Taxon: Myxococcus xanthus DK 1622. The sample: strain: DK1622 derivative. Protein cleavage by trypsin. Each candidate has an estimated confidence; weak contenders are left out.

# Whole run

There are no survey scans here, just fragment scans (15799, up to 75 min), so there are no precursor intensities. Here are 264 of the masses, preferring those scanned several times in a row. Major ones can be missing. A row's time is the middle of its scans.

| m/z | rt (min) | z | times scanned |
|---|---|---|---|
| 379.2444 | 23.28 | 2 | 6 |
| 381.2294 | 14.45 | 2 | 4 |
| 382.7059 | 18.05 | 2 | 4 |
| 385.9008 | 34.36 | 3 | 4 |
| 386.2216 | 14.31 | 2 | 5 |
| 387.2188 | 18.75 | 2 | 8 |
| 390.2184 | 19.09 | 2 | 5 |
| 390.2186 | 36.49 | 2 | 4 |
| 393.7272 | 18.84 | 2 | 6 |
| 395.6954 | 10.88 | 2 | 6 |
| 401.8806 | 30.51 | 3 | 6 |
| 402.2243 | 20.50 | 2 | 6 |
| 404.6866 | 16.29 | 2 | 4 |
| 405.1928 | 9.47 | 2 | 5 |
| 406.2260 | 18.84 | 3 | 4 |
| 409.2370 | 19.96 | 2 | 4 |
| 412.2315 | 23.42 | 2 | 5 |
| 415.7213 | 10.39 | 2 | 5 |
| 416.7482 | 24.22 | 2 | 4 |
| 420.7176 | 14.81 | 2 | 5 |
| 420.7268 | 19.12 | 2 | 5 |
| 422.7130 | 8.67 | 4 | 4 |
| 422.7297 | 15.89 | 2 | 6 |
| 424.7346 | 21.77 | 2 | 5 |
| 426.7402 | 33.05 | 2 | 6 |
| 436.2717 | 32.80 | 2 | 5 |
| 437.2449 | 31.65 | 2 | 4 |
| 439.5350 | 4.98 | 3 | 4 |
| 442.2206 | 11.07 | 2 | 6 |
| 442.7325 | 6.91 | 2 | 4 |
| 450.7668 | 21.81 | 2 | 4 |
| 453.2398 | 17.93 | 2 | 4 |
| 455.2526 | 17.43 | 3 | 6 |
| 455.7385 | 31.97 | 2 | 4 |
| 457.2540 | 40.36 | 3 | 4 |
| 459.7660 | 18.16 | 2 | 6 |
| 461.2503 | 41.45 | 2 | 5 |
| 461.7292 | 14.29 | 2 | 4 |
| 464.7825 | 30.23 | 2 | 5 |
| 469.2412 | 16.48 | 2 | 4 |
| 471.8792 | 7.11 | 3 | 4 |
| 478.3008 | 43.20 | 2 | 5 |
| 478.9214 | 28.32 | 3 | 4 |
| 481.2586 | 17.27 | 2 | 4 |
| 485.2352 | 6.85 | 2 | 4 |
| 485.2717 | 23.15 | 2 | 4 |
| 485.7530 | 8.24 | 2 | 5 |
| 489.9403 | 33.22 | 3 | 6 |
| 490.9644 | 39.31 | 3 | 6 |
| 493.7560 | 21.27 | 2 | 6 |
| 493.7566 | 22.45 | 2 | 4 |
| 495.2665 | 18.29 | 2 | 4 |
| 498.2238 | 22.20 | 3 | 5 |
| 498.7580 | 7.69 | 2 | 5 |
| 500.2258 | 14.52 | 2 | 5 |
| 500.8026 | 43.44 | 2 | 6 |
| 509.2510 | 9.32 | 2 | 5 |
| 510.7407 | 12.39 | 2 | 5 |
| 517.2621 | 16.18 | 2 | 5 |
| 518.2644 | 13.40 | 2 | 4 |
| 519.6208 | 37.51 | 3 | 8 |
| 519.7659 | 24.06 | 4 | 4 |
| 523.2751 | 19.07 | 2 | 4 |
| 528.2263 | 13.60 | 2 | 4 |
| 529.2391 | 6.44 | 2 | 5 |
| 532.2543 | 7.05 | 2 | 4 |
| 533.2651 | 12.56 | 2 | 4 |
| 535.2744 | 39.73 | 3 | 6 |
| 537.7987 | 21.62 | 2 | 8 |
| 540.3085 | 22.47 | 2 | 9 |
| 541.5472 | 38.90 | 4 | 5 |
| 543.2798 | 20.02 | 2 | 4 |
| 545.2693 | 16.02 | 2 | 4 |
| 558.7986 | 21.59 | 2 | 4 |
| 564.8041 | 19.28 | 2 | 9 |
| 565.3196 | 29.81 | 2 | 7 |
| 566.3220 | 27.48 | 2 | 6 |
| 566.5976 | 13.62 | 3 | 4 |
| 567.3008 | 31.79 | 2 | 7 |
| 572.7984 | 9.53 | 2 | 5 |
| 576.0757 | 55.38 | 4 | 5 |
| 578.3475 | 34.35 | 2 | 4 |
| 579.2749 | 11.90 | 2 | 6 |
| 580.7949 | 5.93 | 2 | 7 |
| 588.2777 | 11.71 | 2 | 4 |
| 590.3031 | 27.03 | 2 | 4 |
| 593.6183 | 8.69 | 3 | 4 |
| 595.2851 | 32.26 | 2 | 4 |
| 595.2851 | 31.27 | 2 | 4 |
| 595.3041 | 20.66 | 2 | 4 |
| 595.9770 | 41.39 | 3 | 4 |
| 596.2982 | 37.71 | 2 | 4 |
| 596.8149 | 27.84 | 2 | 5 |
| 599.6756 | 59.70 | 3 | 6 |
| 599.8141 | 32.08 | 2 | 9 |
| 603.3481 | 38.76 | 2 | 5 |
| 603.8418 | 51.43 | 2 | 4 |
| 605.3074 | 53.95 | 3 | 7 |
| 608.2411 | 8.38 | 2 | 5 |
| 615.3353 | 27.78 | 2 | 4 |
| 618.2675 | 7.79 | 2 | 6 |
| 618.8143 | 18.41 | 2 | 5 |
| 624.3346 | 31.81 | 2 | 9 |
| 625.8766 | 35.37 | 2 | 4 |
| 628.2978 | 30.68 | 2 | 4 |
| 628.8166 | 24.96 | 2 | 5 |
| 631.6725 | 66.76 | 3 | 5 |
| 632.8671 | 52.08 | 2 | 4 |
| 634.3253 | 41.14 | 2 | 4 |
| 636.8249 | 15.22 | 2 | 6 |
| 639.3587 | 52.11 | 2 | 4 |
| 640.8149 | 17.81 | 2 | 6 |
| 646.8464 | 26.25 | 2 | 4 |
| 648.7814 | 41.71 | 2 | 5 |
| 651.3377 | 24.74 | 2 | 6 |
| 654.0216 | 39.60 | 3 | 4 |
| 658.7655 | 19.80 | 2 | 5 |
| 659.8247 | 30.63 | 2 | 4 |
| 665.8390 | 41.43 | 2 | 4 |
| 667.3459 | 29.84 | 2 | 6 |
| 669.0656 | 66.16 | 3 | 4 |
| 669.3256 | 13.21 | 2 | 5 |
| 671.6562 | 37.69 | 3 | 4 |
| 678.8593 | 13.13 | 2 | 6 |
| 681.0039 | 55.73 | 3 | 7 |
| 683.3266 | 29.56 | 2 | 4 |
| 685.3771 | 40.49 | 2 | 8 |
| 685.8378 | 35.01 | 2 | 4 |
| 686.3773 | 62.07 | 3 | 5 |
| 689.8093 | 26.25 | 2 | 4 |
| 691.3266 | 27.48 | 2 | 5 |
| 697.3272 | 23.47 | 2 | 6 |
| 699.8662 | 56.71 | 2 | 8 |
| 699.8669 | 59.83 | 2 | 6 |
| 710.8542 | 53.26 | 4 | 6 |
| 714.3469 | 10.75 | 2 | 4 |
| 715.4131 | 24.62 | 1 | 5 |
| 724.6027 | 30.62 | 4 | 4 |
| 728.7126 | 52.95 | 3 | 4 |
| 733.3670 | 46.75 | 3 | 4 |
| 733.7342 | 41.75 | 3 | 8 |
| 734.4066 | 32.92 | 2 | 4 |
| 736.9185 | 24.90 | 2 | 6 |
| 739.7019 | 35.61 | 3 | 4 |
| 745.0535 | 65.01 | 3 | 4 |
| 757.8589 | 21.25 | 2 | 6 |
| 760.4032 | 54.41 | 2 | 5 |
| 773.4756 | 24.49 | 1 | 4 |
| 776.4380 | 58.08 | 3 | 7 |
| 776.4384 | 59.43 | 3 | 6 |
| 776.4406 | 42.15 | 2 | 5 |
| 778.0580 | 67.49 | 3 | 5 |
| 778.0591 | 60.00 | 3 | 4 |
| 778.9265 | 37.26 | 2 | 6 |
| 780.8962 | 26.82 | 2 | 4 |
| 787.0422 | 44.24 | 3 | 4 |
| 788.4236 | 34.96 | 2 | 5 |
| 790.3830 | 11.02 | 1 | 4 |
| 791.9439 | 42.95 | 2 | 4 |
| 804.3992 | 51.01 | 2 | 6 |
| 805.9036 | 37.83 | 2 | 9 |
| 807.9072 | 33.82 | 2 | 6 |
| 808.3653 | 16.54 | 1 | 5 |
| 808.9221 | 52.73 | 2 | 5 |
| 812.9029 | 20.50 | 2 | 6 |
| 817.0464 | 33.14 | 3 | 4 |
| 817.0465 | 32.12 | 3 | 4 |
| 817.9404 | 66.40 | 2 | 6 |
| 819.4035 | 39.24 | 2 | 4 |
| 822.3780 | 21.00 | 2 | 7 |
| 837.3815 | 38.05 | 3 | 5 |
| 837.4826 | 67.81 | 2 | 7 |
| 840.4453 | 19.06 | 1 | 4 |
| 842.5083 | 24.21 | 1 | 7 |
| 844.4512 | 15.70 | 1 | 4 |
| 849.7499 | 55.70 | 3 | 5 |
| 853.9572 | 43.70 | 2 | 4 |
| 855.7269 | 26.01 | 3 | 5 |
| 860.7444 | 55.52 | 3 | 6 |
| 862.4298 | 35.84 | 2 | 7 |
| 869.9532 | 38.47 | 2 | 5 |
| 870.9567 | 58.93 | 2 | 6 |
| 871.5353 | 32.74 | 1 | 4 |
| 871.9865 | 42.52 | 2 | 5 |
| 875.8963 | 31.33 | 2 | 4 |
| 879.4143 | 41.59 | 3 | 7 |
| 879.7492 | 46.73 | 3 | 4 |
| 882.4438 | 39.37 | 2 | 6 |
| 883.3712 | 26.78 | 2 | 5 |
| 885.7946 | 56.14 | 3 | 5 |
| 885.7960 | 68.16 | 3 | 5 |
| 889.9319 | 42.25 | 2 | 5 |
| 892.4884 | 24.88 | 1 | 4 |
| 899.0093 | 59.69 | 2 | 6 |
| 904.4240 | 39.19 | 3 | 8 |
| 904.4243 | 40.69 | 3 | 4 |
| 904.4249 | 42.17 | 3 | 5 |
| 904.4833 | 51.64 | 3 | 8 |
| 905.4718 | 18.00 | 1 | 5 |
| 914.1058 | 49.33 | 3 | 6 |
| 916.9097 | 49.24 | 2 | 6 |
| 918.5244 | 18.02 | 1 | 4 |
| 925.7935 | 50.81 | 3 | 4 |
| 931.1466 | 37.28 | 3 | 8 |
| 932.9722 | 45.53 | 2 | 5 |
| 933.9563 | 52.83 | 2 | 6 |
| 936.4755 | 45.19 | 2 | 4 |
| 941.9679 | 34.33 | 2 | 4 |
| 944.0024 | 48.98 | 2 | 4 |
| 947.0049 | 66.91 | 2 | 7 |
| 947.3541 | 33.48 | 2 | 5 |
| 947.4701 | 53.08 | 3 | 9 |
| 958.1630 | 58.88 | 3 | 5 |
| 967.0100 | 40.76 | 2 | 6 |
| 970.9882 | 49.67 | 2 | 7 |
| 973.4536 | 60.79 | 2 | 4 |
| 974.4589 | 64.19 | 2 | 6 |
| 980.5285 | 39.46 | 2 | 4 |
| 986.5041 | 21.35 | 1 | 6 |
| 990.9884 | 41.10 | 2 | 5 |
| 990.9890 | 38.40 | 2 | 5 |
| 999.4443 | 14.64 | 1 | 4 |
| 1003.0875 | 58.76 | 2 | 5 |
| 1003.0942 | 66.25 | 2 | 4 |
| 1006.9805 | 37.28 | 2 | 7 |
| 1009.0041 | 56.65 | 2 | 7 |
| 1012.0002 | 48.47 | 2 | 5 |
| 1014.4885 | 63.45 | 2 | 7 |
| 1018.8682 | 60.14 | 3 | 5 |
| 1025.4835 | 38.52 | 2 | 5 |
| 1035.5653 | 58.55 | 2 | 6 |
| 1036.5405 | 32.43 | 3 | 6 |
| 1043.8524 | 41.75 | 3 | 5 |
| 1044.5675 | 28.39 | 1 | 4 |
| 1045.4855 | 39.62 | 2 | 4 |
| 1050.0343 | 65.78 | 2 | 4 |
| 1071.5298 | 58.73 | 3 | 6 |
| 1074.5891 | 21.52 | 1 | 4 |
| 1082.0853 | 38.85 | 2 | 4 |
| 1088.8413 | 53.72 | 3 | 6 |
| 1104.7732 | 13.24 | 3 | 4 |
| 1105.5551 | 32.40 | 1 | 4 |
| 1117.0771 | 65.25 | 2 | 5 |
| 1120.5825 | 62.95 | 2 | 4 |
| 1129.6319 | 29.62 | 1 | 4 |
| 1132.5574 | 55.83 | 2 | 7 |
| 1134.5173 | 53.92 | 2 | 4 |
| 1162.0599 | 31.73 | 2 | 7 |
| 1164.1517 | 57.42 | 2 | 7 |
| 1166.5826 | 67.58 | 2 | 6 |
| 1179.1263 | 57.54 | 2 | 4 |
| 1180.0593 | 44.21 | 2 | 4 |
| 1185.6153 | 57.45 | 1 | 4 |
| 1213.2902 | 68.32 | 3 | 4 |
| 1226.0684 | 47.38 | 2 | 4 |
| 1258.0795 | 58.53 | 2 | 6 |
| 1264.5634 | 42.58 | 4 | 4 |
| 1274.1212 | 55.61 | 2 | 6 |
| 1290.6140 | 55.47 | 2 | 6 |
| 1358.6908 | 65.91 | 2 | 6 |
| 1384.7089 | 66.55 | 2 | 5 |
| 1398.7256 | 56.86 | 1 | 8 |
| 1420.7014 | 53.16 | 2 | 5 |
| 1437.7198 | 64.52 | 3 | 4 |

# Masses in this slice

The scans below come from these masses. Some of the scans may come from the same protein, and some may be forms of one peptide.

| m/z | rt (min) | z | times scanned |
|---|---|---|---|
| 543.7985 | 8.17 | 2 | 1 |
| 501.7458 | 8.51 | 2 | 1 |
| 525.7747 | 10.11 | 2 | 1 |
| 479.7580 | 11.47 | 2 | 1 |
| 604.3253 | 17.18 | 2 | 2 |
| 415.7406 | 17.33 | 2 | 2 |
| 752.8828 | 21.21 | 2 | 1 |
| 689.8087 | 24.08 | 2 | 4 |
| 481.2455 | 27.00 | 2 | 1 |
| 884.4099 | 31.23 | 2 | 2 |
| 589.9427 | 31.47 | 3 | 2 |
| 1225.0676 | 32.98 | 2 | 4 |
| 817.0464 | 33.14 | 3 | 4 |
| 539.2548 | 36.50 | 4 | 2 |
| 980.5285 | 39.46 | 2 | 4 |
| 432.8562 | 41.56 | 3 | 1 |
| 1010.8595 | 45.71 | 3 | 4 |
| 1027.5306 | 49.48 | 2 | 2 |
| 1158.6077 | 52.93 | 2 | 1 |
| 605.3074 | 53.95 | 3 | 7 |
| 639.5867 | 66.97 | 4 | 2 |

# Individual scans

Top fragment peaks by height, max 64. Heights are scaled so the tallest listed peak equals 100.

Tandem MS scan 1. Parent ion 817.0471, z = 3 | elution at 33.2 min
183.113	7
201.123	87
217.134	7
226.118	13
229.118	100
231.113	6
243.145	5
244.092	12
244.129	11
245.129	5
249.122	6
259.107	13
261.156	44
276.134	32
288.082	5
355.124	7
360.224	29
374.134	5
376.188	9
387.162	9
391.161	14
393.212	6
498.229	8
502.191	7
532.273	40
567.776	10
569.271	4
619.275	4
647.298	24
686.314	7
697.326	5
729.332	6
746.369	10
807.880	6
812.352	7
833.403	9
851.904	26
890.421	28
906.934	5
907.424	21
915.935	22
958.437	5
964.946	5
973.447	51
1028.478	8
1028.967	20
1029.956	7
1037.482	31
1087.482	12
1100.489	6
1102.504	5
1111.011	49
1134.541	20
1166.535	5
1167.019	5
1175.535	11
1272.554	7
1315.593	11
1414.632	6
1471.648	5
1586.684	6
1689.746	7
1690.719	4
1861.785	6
Peptide matches:
1. VEFQDQAPRDEPFGSVDGDVNK (confidence 99%)
Annotated peaks: b2 = 229.118, a2 = 201.123, y18^2+ = 973.447, y20^2+ = 1111.011, y2 = 261.156, y5 = 532.273, int(FQ) = 276.134, y10 = 1037.482, y3 = 360.224, y9 = 890.421, y16^2+ = 851.904, y6 = 647.298, y17^2+ = 915.935, y17-NH3^2+ = 907.424, y19-NH3^2+ = 1028.967, y11 = 1134.541, int(FQD) = 391.161, int(QD) = 244.092, y2-NH3 = 244.129, b11 = 1315.593, y21^2+ = 1175.535, y7 = 746.369, y11^2+ = 567.776, y8 = 833.403, b3 = 376.188, int(PRDE) = 498.229, y19-H2O^2+ = 1028.478, int(PF-CO) = 217.134, y15-NH3^2+ = 807.880, int(DGD) = 288.082, y21-H2O^2+ = 1166.535, y20-NH3^2+ = 1102.504, y17-H2O^2+ = 906.934, y21-NH3^2+ = 1167.019, int(PF) = 245.129, y2-H2O = 243.145, b5 = 619.275

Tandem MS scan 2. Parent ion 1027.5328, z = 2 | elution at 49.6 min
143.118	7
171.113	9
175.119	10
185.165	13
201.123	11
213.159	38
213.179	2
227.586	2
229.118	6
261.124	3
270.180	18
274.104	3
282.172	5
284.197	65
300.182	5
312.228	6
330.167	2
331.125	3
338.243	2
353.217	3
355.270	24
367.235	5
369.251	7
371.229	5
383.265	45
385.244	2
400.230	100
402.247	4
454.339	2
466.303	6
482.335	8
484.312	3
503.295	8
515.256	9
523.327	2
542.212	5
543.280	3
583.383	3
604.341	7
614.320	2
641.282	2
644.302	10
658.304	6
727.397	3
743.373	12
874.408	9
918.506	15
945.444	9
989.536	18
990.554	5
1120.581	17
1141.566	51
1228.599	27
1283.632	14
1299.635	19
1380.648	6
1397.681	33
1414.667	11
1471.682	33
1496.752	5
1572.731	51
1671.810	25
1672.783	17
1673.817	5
Peptide matches:
1. LVAVVTGDASPVAMVEDPAGR (confidence 99%)
Annotated peaks: y4 = 400.230, b3 = 284.197, y16 = 1572.731, y11 = 1141.566, b4 = 383.265, b2 = 213.159, y15 = 1471.682, y12 = 1228.599, y17 = 1671.810, a4 = 355.270, y13 = 1299.635, int(VAV) = 270.180, a2 = 185.165, y7 = 743.373, y14 = 1414.667, int(VT) = 201.123, y1 = 175.119, y6 = 644.302, y5 = 515.256, y8 = 874.408, y9 = 945.444, int(VA) = 171.113, b5 = 482.335, int(VA-CO) = 143.118, int(VAVV) = 369.251, int(VE) = 229.118, int(AVVT) = 371.229, int(GDAS) = 331.125, int(TGD) = 274.104, b6 = 583.383, a5 = 454.339

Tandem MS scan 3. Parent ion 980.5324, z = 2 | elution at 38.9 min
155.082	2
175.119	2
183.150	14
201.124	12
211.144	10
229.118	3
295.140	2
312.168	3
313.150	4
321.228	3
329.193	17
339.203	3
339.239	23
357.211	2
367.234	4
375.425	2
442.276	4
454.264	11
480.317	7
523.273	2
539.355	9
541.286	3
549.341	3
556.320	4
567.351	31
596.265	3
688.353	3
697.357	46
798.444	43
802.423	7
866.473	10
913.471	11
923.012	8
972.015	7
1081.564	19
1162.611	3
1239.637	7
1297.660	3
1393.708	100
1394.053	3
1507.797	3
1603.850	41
Peptide matches:
1. DIKPIPGGTPADLENLPGR (confidence 99%)
Annotated peaks: y14 = 1393.708, y14^2+ = 697.357, y7 = 798.444, y16 = 1603.850, b5 = 567.351, int(IKP) = 339.239, y10 = 1081.564, y3 = 329.193, int(PI-CO) = 183.150, a2 = 201.124, y8 = 913.471, b4 = 454.264, y17^2+ = 866.473, int(PI) = 211.144, a5 = 539.355, y18^2+ = 923.012, y16^2+ = 802.423, precursor-NH3^2+ = 972.015, y12 = 1239.637, int(PGGT) = 313.150, y4 = 442.276, y5 = 556.320, b12 = 1162.611, y10^2+ = 541.286, y3-NH3 = 312.168, b3-H2O = 339.203, b5-H2O = 549.341, y14-H2O^2+ = 688.353, b2 = 229.118, b3 = 357.211, int(PG) = 155.082, y1 = 175.119

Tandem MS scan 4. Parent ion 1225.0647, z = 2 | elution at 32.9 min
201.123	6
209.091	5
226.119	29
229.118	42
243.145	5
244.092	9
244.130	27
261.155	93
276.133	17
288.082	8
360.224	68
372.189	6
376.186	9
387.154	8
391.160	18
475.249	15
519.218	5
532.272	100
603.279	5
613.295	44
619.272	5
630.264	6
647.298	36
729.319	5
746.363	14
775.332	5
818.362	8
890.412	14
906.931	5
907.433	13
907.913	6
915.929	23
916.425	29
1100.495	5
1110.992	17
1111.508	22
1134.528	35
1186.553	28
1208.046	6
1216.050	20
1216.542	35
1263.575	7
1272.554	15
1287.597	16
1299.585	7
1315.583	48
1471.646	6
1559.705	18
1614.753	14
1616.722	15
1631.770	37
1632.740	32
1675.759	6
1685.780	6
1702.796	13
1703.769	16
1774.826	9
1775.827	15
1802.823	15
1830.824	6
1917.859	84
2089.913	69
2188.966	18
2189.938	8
The same neutral mass as scan 1, in a different charge state and at about the same time. Recurring here: that scan's y3, y5, y6, y7, y9, y11, y17^2+ and y20^2+.
Peptide matches:
1. VEFQDQAPRDEPFGSVDGDVNK (confidence 99%)
Annotated peaks: y5 = 532.272, y2 = 261.155, b17 = 1917.859, b19 = 2089.913, y3 = 360.224, b11 = 1315.583, b2 = 229.118, y15 = 1631.770, y6 = 647.298, y11 = 1134.528, precursor-NH3^2+ = 1216.542, y17^2+ isotope = 916.425, b10 = 1186.553, y2-NH3 = 244.130, y17^2+ = 915.929, precursor-H2O^2+ = 1216.050, b20 = 2188.966, b13 = 1559.705, int(FQD) = 391.160, int(FQ) = 276.133, y20^2+ = 1110.992, b15 = 1703.769, a11 = 1287.597, b16 = 1802.823, b14 = 1616.722, y4 = 475.249, a16 isotope = 1775.827, y7 = 746.363, y15-NH3 = 1614.753, y9 = 890.412, y17-NH3^2+ = 907.433, y16 = 1702.796, b3 = 376.186, int(QD) = 244.092, a16 = 1774.826, b7 = 818.362, int(DGD) = 288.082, y12 = 1263.575, y6-NH3 = 630.264, a15 = 1675.759, a2 = 201.123, b5 = 619.272, y17-H2O^2+ = 906.931, int(PFGSVD) = 603.279, int(FQDQ) = 519.218, b6-H2O = 729.319, y2-H2O = 243.145

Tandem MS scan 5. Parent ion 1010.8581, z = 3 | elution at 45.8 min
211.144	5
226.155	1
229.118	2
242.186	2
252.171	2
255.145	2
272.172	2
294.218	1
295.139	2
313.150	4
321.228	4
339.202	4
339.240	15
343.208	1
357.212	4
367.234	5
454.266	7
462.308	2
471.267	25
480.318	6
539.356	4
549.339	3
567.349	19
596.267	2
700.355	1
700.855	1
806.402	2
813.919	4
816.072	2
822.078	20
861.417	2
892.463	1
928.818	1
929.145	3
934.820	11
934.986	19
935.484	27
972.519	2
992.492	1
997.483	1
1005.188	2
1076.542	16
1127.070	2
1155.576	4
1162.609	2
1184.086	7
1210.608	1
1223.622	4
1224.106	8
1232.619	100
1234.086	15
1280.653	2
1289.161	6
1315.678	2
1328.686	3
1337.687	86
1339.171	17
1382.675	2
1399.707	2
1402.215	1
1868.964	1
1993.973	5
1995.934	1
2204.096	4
Compared with scan 3, this peptide measures about 1070.50 Da heavier. The peaks in common include scan 3's b2, b3, b4, b5 and b12. Shifted by that mass, divided by the ion's charge: that scan's y3 to 1399.707 (y12 here), y7 to 1868.964 (y16 here), y10^2+ to 1076.542 (y19^2+ here), y14^2+ to 1232.619 (y23^2+ here), y16^2+ to 1337.687 (y25^2+ here).
Peptide matches:
1. DIKPIPGGTPADLENLPGRVEFQDQAPR (confidence 99%)
Annotated peaks: y23^2+ = 1232.619, y25^2+ = 1337.687, y16^2+ isotope = 935.484, y4 = 471.267, y16^2+ = 934.986, b5 = 567.349, y19^2+ = 1076.542, int(IKP) = 339.240, y26^3+ = 934.820, y23-NH3^2+ = 1224.106, y22^2+ = 1184.086, b4 = 454.266, y24^2+ = 1289.161, int(PI) = 211.144, a5 = 539.356, int(PGGT) = 313.150, y21^2+ = 1155.576, y14^2+ = 813.919, b3 = 357.212, b3-H2O = 339.202, y25-H2O^2+ = 1328.686, b5-H2O = 549.339, y7 = 861.417, b24^2+ = 1280.653, y12-NH3 = 1382.675, y27^3+ = 972.519, y2 = 272.172, y20^2+ = 1127.070, b2 = 229.118, b12 = 1162.609, y2-NH3 = 255.145, int(IK) = 242.186, precursor-NH3^3+ = 1005.188, y12 = 1399.707, y16 = 1868.964, int(KP) = 226.155, y3 = 343.208, y12^2+ isotope = 700.855, y17^2+ = 992.492, y12^2+ = 700.355

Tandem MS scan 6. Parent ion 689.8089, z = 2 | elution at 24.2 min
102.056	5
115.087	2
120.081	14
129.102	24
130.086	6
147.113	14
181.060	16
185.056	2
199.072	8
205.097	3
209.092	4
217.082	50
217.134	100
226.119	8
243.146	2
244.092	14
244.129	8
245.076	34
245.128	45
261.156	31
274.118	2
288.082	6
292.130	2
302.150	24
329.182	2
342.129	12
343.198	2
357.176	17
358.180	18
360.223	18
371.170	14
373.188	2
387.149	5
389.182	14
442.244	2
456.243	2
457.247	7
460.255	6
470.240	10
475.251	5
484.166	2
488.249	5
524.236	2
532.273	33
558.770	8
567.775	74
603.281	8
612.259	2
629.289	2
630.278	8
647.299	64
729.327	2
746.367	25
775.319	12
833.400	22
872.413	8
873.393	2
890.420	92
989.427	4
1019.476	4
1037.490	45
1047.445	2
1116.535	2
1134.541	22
Relative to scan 4, the neutral mass is about 1070.51 Da lighter. Shared peaks include scan 4's y2, y3, y4, y5, y6, y7, y9 and y11. Shifted by that mass: scan 4's b11 to 245.076 (b2 here).
Peptide matches:
1. DEPFGSVDGDVNK (confidence 99%)
Annotated peaks: int(PF-CO) = 217.134, y9 = 890.420, y11^2+ = 567.775, y6 = 647.299, a2 = 217.082, int(PF) = 245.128, y10 = 1037.490, b2 = 245.076, y5 = 532.273, y2 = 261.156, y7 = 746.367, y1-H2O = 129.102, int(PFG) = 302.150, y8 = 833.400, y11 = 1134.541, y3 = 360.223, y1 = 147.113, imm F = 120.081, int(PFGS) = 389.182, b3 = 342.129, y11-H2O^2+ = 558.770, y2-NH3 = 244.129, y9-H2O = 872.413, y6-NH3 = 630.278, int(PFGSVD) = 603.281, y1-NH3 = 130.086, int(DGD) = 288.082, int(PFGSV) = 488.249, imm E = 102.056, int(VDGD) = 387.149, y4 = 475.251, y10-H2O = 1019.476, int(FG) = 205.097, int(FGS-H2O) = 274.118, y6-H2O = 629.289, y9-NH3 = 873.393, int(FGS) = 292.130, y3-NH3 = 343.198, y11-H2O = 1116.535, y2-H2O = 243.146

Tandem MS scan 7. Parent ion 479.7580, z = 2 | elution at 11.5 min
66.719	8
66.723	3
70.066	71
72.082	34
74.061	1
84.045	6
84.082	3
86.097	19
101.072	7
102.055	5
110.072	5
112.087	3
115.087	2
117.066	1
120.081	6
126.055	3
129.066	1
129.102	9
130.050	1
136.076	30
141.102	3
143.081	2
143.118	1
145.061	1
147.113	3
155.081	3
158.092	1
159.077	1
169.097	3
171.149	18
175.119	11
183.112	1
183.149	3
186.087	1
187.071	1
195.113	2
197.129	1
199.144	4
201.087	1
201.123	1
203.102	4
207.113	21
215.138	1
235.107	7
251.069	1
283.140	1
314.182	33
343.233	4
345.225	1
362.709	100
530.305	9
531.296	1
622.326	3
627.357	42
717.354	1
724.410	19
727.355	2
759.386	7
Peptide matches:
1. EAREQLGR (confidence 50%)
2. YAPPGQAVR (confidence 25%)
3. none of these (confidence 25%)
Annotated peaks for the leading candidate: imm L/I = 86.097, y1 = 175.119, b4-NH3^2+ = 235.107, imm Q = 101.072, imm E-H2O = 84.045, a1 = 102.055, imm R-NH3 = 112.087, y1-NH3 = 158.092, y3 = 345.225, b2 = 201.087

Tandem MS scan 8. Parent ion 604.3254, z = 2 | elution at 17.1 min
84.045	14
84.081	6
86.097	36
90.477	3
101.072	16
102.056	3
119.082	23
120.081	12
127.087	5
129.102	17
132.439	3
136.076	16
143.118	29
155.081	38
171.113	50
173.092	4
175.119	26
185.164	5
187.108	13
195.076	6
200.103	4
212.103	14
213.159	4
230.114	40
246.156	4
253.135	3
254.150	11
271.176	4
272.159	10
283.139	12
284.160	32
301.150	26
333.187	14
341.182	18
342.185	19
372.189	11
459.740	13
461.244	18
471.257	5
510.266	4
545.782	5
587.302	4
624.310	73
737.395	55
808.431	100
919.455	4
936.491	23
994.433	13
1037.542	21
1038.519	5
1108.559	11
Peptide matches:
1. VATQAIYQSAR (confidence 90%)
Annotated peaks: y7 = 808.431, y5 = 624.310, y6 = 737.395, b2 = 171.113, int(TQ) = 230.114, int(AT-H2O) = 155.081, imm L/I = 86.097, a2 = 143.118, y1 = 175.119, int(ATQ) = 301.150, y8 = 936.491, y9 = 1037.542, y4 = 461.244, imm Q = 101.072, imm Y = 136.076, imm Q-NH3 = 84.045, int(TQ-H2O) = 212.103, y3 = 333.187, y8-H2O^2+ = 459.740, int(ATQ-H2O) = 283.139, b3-H2O = 254.150, int(ATQA) = 372.189, b3 = 272.159, y10-H2O^2+ = 545.782, b5 = 471.257, int(QA) = 200.103, y8-NH3 = 919.455, y2 = 246.156, y9-H2O^2+ = 510.266, int(AT) = 173.092

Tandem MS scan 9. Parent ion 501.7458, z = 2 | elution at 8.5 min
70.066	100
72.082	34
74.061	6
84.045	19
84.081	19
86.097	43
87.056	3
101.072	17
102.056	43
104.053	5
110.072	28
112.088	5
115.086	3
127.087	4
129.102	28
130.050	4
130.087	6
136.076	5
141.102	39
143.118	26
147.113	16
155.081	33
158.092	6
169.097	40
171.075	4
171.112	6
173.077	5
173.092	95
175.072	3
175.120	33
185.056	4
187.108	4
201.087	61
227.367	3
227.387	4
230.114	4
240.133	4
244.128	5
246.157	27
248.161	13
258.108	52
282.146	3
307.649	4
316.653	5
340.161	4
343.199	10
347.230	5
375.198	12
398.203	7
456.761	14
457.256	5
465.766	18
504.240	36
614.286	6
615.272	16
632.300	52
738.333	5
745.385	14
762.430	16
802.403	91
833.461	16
Peptide matches:
1. AEGLQEEAR (confidence 99%)
Annotated peaks: a2 = 173.092, y7 = 802.403, b2 = 201.087, b3 = 258.108, y5 = 632.300, imm L/I = 86.097, imm E = 102.056, y4 = 504.240, y1 = 175.120, y2 = 246.157, int(GL-CO) = 143.118, imm E-H2O = 84.045, imm Q = 101.072, y5-NH3 = 615.272, y6 = 745.385, y3 = 375.198, y5-H2O = 614.286, y1-NH3 = 158.092, int(GL) = 171.112, imm R-NH3 = 112.088, y5^2+ = 316.653, a3 = 230.114, y5-H2O^2+ = 307.649

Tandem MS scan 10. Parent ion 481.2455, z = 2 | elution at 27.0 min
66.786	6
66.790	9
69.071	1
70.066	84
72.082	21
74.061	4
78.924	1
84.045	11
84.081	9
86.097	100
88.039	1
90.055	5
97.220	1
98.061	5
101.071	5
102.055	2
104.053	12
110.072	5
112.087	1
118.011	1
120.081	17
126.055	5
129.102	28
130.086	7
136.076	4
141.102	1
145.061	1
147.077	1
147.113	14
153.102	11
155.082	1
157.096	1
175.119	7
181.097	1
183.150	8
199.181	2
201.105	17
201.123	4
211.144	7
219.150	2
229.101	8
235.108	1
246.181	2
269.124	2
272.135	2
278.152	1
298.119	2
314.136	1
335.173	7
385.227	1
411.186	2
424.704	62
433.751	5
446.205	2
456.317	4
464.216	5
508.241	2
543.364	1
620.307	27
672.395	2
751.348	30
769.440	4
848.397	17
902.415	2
Peptide matches:
1. IPMGVEGMK (confidence 99%)
Annotated peaks: imm L/I = 86.097, imm P = 70.066, y8^2+ = 424.704, y7 = 751.348, y1-H2O = 129.102, y6 = 620.307, imm V = 72.082, int(PM-CO) = 201.105, y8 = 848.397, y1 = 147.113, imm M = 104.053, imm E-H2O = 84.045, imm K-NH3 = 84.081, a2 = 183.150, int(PM) = 229.101, y1-NH3 = 130.086, y3 = 335.173, b2 = 211.144, y4 = 464.216, imm E = 102.055, y4-H2O = 446.205, y2 = 278.152, int(GV) = 157.096

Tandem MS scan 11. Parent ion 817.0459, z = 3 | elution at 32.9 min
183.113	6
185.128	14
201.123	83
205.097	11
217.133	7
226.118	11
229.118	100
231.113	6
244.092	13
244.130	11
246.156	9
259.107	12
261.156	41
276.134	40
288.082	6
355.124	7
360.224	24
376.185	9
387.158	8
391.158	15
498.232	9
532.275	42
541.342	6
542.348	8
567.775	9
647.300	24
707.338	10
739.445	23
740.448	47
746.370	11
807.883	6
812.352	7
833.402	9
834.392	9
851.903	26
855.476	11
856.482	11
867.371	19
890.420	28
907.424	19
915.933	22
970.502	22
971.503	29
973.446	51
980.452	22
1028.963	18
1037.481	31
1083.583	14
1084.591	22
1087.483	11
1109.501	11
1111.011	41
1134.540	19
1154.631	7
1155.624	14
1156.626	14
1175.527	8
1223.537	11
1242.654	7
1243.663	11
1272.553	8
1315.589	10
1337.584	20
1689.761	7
Same neutral mass as scan 4, in a different charge state and at about the same time. The peaks in common include that scan's y3, y5, y6, y7, y9, y11, y17^2+ and y20^2+.
Peptide matches:
1. VEFQDQAPRDEPFGSVDGDVNK (confidence 99%)
Annotated peaks: b2 = 229.118, a2 = 201.123, y18^2+ = 973.446, y5 = 532.275, y20^2+ = 1111.011, y2 = 261.156, int(FQ) = 276.134, y10 = 1037.481, y9 = 890.420, y16^2+ = 851.903, y3 = 360.224, y6 = 647.300, y17^2+ = 915.933, y11 = 1134.540, y17-NH3^2+ = 907.424, y19-NH3^2+ = 1028.963, int(FQD) = 391.158, int(QD) = 244.092, y2-NH3 = 244.130, y7 = 746.370, int(FG) = 205.097, b11 = 1315.589, y8 = 833.402, b3 = 376.185, y11^2+ = 567.775, int(PRDE) = 498.232, y21^2+ = 1175.527, int(DGD) = 288.082

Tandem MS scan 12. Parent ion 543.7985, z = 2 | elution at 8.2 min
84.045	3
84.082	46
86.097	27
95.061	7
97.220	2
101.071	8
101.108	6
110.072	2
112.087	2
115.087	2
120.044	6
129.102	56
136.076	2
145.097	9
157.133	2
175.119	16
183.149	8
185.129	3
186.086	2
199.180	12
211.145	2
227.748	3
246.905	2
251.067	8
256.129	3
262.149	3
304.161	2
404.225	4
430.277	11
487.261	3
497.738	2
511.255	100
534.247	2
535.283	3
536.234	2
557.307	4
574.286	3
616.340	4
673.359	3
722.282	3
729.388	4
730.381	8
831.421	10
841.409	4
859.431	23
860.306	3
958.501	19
Peptide matches:
1. KVENADALAR (confidence 99%)
Annotated peaks: imm K-NH3 = 84.082, imm L/I = 86.097, y8 = 859.431, y9 = 958.501, y1 = 175.119, y4 = 430.277, y7 = 730.381, a1 = 101.108, y8-H2O = 841.409, y6 = 616.340, precursor-NH3^2+ = 535.283, imm E-H2O = 84.045, b2-NH3 = 211.145, imm R-NH3 = 112.087

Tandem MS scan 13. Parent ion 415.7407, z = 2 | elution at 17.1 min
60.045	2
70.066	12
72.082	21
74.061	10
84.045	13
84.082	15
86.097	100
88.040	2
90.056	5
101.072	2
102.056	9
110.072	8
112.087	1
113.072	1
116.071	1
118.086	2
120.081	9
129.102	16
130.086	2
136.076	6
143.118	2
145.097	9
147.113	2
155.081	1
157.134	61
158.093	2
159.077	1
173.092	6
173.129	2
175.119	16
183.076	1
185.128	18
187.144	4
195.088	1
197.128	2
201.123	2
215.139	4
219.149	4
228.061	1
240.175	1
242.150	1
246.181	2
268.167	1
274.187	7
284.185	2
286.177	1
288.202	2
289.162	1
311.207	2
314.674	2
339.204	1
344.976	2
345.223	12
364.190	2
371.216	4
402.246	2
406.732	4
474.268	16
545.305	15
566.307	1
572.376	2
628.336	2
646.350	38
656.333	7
Peptide matches:
1. ALTAEGIR (confidence 99%)
Annotated peaks: imm L/I = 86.097, a2 = 157.134, y6 = 646.350, b2 = 185.128, y1 = 175.119, y4 = 474.268, y5 = 545.305, imm E-H2O = 84.045, y3 = 345.223, imm T = 74.061, int(TA-CO) = 145.097, imm E = 102.056, int(TA) = 173.092, precursor-H2O^2+ = 406.732, y7-H2O^2+ = 371.216, int(LT-CO) = 187.144, int(LT) = 215.139, y2 = 288.202, y6-H2O^2+ = 314.674, y6-H2O = 628.336, y1-NH3 = 158.093, int(LT-H2O) = 197.128, imm R-NH3 = 112.087, b4-H2O = 339.204, b3 = 286.177, b3-H2O = 268.167, int(TA-H2O) = 155.081

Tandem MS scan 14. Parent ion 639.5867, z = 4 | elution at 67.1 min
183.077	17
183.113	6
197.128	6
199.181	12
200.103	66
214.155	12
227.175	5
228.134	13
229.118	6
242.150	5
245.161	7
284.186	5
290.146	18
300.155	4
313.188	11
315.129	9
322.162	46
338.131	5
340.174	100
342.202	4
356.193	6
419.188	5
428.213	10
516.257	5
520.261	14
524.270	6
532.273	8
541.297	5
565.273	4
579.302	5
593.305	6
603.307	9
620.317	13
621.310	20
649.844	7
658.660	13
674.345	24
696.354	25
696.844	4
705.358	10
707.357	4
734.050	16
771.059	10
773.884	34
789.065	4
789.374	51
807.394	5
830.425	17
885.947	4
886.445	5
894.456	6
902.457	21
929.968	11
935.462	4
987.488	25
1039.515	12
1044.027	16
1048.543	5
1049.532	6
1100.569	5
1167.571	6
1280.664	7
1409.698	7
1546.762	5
Peptide matches:
1. GVAQILDAQIHELQHIDAAIEDR (confidence 99%)
Annotated peaks: int(AQ) = 200.103, y7 = 789.374, y13^2+ = 773.884, y18^3+ = 696.354, y17^2+ = 987.488, y6 = 674.345, y8 = 902.457, y2 = 290.146, y14^2+ = 830.425, y18^2+ = 1044.027, y19^3+ = 734.050, y9^2+ = 520.261, y16^3+ = 620.317, b3 = 228.134, y17^3+ = 658.660, int(QI-CO) = 214.155, y9 = 1039.515, int(IL-CO) = 199.181, y16^2+ = 929.968, int(AQI) = 313.188, y12^2+ = 705.358, int(LDAQ) = 428.213, int(DAQ) = 315.129, y5 = 603.307, y4 = 532.273, y11 = 1280.664, y12 = 1409.698, b4 = 356.193, int(LD) = 229.118, y10 = 1167.571, y15^2+ = 894.456, y3 = 419.188, y19^2+ = 1100.569, y15-NH3^2+ isotope = 886.445, int(QI) = 242.150, int(IL) = 227.175, y13^3+ = 516.257, y13 = 1546.762, y12-NH3^2+ = 696.844, int(ILD) = 342.202, int(LDA) = 300.155, y15-NH3^2+ = 885.947

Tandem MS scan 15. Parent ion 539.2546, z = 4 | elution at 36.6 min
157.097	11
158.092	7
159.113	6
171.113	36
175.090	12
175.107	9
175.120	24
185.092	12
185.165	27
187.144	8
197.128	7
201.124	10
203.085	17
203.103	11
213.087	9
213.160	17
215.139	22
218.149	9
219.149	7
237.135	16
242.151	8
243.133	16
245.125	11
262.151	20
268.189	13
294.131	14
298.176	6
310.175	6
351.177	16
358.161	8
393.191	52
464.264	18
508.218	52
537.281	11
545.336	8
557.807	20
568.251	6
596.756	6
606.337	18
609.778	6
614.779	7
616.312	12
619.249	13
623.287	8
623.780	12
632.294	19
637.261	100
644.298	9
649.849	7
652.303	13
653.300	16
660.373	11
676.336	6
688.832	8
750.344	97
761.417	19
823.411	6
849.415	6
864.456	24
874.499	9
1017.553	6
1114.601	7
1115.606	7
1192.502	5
Peptide matches:
1. LGASYTHKDMNSVIEDMSR (confidence 99%)
Annotated peaks: y5 = 637.261, y6 = 750.344, y4 = 508.218, y3 = 393.191, b2 = 171.113, int(VI-CO) = 185.165, y1 = 175.120, int(IE-CO) = 215.139, y2 = 262.151, int(VI) = 213.160, int(IE) = 243.133, b12^2+ = 653.300, y5-H2O = 619.249, y2-NH3 = 245.125, b12-H2O^2+ = 644.298, b3 = 242.151, int(IED) = 358.161, y1-NH3 = 158.092, b11^2+ = 609.778, y7 = 849.415

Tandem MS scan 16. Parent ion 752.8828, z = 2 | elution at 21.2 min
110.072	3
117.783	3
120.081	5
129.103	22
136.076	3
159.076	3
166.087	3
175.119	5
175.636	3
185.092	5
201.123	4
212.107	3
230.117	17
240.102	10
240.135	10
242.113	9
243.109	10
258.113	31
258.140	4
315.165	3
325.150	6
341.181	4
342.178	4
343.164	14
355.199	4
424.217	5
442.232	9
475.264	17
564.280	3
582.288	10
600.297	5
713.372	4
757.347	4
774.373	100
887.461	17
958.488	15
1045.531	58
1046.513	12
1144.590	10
Peptide matches:
1. TGTTVSAIPSDSVNR (confidence 99%)
Annotated peaks: y7 = 774.373, y10 = 1045.531, y8 = 887.461, y4 = 475.264, y9 = 958.488, b4-H2O = 343.164, y11 = 1144.590, b3-H2O = 242.113, b5-H2O = 442.232, y1 = 175.119, b7-H2O = 600.297, int(PS) = 185.092, b8-H2O = 713.372, int(TV) = 201.123, y7-NH3 = 757.347, b2 = 159.076, y11-NH3^2+ = 564.280

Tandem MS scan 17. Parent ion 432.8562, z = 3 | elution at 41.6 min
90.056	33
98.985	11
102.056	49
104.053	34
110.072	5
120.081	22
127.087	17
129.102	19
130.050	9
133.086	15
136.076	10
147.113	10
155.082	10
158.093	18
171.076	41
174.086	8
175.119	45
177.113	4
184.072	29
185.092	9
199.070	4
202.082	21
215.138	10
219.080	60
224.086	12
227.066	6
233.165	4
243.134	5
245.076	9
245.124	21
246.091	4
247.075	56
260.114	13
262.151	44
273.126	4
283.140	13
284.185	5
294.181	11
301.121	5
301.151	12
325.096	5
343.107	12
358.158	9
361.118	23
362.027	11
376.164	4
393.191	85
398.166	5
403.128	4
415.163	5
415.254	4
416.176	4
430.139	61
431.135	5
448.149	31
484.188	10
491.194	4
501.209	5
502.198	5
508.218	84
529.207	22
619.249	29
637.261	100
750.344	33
Compared with scan 15, this peptide measures about 857.44 Da lighter. Shared peaks include scan 15's y1, y2, y3, y4, y5 and y6.
Peptide matches:
1. DMNSVIEDMSR (confidence 99%)
Annotated peaks: y5 = 637.261, y3 = 393.191, y4 = 508.218, b4-H2O = 430.139, a2 = 219.080, b2 = 247.075, imm E = 102.056, y1 = 175.119, y2 = 262.151, imm M = 104.053, y6 = 750.344, b4 = 448.149, int(NS-H2O) = 184.072, y5-H2O = 619.249, b3 = 361.118, b5-H2O = 529.207, int(NS) = 202.082, y2-NH3 = 245.124, y1-NH3 = 158.093, int(NSV-H2O) = 283.140, b3-H2O = 343.107, int(NSV) = 301.151, int(IE-CO) = 215.138, int(IED) = 358.158, int(ED) = 245.076, int(NS-CO) = 174.086, int(ED-H2O) = 227.066, int(IE) = 243.134, y3-NH3 = 376.164, y4-NH3 = 491.194, int(MN) = 246.091

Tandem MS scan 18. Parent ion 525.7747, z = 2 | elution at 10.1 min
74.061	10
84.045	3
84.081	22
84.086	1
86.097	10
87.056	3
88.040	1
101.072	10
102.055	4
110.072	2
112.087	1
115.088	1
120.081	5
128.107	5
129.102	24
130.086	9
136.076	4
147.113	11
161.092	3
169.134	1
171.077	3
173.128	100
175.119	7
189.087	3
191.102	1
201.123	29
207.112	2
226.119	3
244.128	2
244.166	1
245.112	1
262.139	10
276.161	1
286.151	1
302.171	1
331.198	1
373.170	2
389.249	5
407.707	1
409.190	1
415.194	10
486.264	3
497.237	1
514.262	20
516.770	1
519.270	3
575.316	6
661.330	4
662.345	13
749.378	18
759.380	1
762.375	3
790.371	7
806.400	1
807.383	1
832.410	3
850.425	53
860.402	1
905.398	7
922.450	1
Peptide matches:
1. TVTSSGELTR (confidence 99%)
Annotated peaks: a2 = 173.128, y8 = 850.425, b2 = 201.123, y7 = 749.378, y6 = 662.345, imm L/I = 86.097, a1 = 74.061, y1 = 175.119, y5 = 575.316, y3 = 389.249, imm E = 102.055, int(TS-CO) = 161.092, imm E-H2O = 84.045, y8-H2O = 832.410, int(TS) = 189.087, int(TS-H2O) = 171.077, b3 = 302.171, precursor-H2O^2+ = 516.770, imm R-NH3 = 112.087
Likely co-fragmented peptide: IREDFEDK (2+), giving y1 = 147.113, y2 = 262.139, b4 = 514.262, b5 = 661.330, b6 = 790.371, b7 = 905.398

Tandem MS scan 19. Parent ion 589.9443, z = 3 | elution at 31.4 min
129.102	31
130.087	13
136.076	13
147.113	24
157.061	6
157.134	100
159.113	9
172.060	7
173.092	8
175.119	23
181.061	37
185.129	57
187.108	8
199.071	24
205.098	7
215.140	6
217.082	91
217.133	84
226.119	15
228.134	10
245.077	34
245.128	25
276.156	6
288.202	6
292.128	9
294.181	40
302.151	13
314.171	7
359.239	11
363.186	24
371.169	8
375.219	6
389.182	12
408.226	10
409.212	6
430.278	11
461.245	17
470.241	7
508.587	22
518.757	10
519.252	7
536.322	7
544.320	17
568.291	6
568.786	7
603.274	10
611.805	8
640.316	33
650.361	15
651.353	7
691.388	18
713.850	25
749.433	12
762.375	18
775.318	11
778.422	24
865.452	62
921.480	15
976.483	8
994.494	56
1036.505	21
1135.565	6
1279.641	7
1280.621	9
Relative to scan 6, this peptide measures about 389.21 Da heavier. The peaks in common include scan 6's b2 and y1. Moved by the same mass: scan 6's y2 to 650.361 (y5 here), y3 to 749.433 (y6 here), y5 to 921.480 (y8 here), y6 to 1036.505 (y9 here), y7 to 1135.565 (y10 here).
Peptide matches:
1. DEPFGSVDGDVNKNFK (confidence 99%)
Annotated peaks: a2 = 217.082, y2 = 294.181, b2 = 245.077, y12^2+ = 640.316, y1-H2O = 129.102, y13^2+ = 713.850, y1 = 147.113, y14^3+ = 508.587, y9 = 1036.505, y14^2+ = 762.375, y8^2+ = 461.245, y8 = 921.480, y5 = 650.361, int(PFG) = 302.151, y1-NH3 = 130.087, y6 = 749.433, int(PFGS) = 389.182, y3 = 408.226, int(PFGSVD) = 603.274, y9^2+ = 518.757, int(FGS) = 292.128, y11^2+ = 611.805, y4 = 536.322, y6^2+ = 375.219, y10 = 1135.565, y10^2+ = 568.291

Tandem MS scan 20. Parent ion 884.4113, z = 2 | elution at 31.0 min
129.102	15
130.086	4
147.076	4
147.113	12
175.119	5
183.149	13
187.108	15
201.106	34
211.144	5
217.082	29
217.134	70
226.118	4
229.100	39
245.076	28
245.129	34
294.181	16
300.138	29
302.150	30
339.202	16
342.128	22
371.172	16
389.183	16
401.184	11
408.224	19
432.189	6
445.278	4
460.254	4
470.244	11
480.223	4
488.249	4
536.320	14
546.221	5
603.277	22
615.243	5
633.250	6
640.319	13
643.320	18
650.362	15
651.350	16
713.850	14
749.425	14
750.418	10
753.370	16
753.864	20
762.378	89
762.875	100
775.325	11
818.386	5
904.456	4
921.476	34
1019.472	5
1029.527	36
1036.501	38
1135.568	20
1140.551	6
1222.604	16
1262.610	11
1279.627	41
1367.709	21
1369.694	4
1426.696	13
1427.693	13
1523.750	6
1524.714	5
Same neutral mass as scan 19, in a different charge state and at about the same time. The peaks in common include that scan's y5, y6, y8, y9, y10, y12^2+, y13^2+ and y14^2+.
Peptide matches:
1. DEPFGSVDGDVNKNFK (confidence 99%)
Annotated peaks: y14^2+ isotope = 762.875, y14^2+ = 762.378, int(PF-CO) = 217.134, y12 = 1279.627, y9 = 1036.501, int(PF) = 245.129, y8 = 921.476, int(PFG) = 302.150, a2 = 217.082, b2 = 245.076, int(PFGSVD) = 603.277, b3 = 342.128, y10 = 1135.568, y14-NH3^2+ = 753.864, y3 = 408.224, y11 = 1222.604, y2 = 294.181, int(PFGS) = 389.183, y14-H2O^2+ = 753.370, y5 = 650.362, int(SV) = 187.108, y1-H2O = 129.102, y6 = 749.425, y4 = 536.320, y13^2+ = 713.850, y12^2+ = 640.319, y13 isotope = 1427.693, y13 = 1426.696, y1 = 147.113, y12-NH3 = 1262.610, y14 = 1523.750, b6 = 633.250, y9-NH3 = 1019.472, y15-NH3^2+ = 818.386, b6-H2O = 615.243, b5 = 546.221, y1-NH3 = 130.086, y8-NH3 = 904.456, int(PFGSV) = 488.249

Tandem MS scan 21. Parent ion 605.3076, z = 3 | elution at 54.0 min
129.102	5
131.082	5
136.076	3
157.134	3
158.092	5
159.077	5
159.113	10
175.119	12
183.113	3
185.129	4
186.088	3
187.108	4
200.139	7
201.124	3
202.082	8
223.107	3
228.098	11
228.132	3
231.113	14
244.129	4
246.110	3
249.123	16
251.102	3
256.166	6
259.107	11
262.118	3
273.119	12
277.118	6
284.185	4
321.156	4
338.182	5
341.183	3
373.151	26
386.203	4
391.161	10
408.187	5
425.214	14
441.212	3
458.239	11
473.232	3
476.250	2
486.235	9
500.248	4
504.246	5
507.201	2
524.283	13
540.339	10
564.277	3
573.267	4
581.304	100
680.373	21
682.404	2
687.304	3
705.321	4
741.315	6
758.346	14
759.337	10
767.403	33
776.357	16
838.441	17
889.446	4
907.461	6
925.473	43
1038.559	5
Peptide matches:
1. EFNISNALSASVGVSYR (confidence 99%)
Annotated peaks: y5 = 581.304, y9 = 925.473, y7 = 767.403, b3-H2O = 373.151, y6 = 680.373, y8 = 838.441, a2 = 249.123, b7 = 776.357, b7-H2O = 758.346, y3 = 425.214, y4 = 524.283, y1 = 175.119, int(SNA) = 273.119, int(SAS-H2O) = 228.098, b2-H2O = 259.107, int(SV-CO) = 159.113, b3 = 391.161, b7-NH3 = 759.337, b4-H2O = 486.235, int(SN) = 202.082, int(NI-CO) = 200.139, b2 = 277.118, y9-H2O = 907.461, int(VGV) = 256.166, y10 = 1038.559, y3-NH3 = 408.187, int(SA-CO) = 131.082, b4 = 504.246, y2 = 338.182, y1-NH3 = 158.092, int(SA) = 159.077, y2-NH3 = 321.156, int(AL) = 185.129, int(SV) = 187.108, int(ISNA) = 386.203, int(SVG) = 244.129, b6 = 705.321, b8 = 889.446, b5-H2O = 573.267, int(IS) = 201.124, int(SY-CO) = 223.107, int(IS-H2O) = 183.113, b6-H2O = 687.304, int(NI) = 228.132, int(FN) = 262.118, imm Y = 136.076, int(AL-CO) = 157.134, int(SY) = 251.102, int(SAS) = 246.110, int(NA) = 186.088, y5-NH3 = 564.277, a4 = 476.250

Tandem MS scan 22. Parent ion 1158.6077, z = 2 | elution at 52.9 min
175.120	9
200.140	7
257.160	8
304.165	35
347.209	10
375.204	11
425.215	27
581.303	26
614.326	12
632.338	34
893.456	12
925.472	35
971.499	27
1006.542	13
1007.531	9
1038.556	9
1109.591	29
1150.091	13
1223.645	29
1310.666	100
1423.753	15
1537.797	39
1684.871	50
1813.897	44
Against scan 21, this peptide measures about 502.30 Da heavier. Shared peaks include that scan's y1, y3, y5, y9 and y10. Shifted by that mass: that scan's b3 to 893.456 (b8 here), b4 to 1006.542 (b9 here).
Peptide matches:
1. VFGAKEFNISNALSASVGVSYR (confidence 99%)
Annotated peaks: y13 = 1310.666, y16 = 1684.871, y17 = 1813.897, y15 = 1537.797, b3 = 304.165, y9 = 925.472, b6 = 632.338, y12 = 1223.645, y11 = 1109.591, y18^2+ = 971.499, y3 = 425.215, y5 = 581.303, y14 = 1423.753, b9 = 1006.542, precursor-NH3^2+ = 1150.091, b6-H2O = 614.326, b8 = 893.456, b4 = 375.204, a4 = 347.209, y10 = 1038.556, y1 = 175.120, int(GAK) = 257.160, int(AK) = 200.140

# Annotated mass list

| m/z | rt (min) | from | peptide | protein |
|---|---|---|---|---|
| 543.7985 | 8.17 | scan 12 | KVENADALAR | Peptidase, S1C (Protease Do) subfamily (Q1D819) |
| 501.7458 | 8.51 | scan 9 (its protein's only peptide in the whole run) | AEGLQEEAR | Lipoprotein (Q1DAX3) (rests on one peptide) |
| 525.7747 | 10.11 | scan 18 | TVTSSGELTR | Peptidase, S1C (Protease Do) subfamily (Q1D819) |
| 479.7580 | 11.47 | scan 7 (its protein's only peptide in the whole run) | EAREQLGR (only a guess) | k9ap1, if the peptide is right (rests on one peptide) |
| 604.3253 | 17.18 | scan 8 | VATQAIYQSAR | TonB-dependent receptor (Q1DEY6) |
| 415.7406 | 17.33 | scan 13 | ALTAEGIR | tal |
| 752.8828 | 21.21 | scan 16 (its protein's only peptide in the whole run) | TGTTVSAIPSDSVNR | cheA4 (rests on one peptide) |
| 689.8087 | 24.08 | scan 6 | DEPFGSVDGDVNK | oar |
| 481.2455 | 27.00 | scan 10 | IPMGVEGMK | tal |
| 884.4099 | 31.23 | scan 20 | DEPFGSVDGDVNKNFK | oar |
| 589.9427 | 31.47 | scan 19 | DEPFGSVDGDVNKNFK | oar |
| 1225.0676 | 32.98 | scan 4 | VEFQDQAPRDEPFGSVDGDVNK | oar |
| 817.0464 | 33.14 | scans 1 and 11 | VEFQDQAPRDEPFGSVDGDVNK | oar |
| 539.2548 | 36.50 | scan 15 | LGASYTHKDMNSVIEDMSR | oar |
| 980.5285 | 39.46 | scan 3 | DIKPIPGGTPADLENLPGR | oar |
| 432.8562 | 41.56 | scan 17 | DMNSVIEDMSR | oar |
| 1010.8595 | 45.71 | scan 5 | DIKPIPGGTPADLENLPGRVEFQDQAPR | oar |
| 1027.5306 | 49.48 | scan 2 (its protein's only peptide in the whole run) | LVAVVTGDASPVAMVEDPAGR | Lipoprotein (Q1D0B3) (rests on one peptide) |
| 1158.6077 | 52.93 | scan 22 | VFGAKEFNISNALSASVGVSYR | oar |
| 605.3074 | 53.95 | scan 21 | EFNISNALSASVGVSYR | oar |
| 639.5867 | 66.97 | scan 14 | GVAQILDAQIHELQHIDAAIEDR | Uncharacterized protein (Q1D4F5) |

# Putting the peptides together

- Scans 1, 3, 4, 5, 6, 11, 15, 17, 19, 20, 21 and 22: 9 peptides of TonB-dependent transporter Oar (oar, P38370). These scans cover residues 782-800, 898-919 and 999-1042 of its 1061 residues.
- Scans 10 and 13: 2 peptides of Probable transaldolase (tal, Q1CZW4). These scans cover residues 84-92 and 96-103 of its 223 residues.
- Scans 12 and 18: 2 peptides of Peptidase, S1C (Protease Do) subfamily (MXAN_2995, Q1D819). These scans cover residues 339-348 and 454-463 of its 493 residues.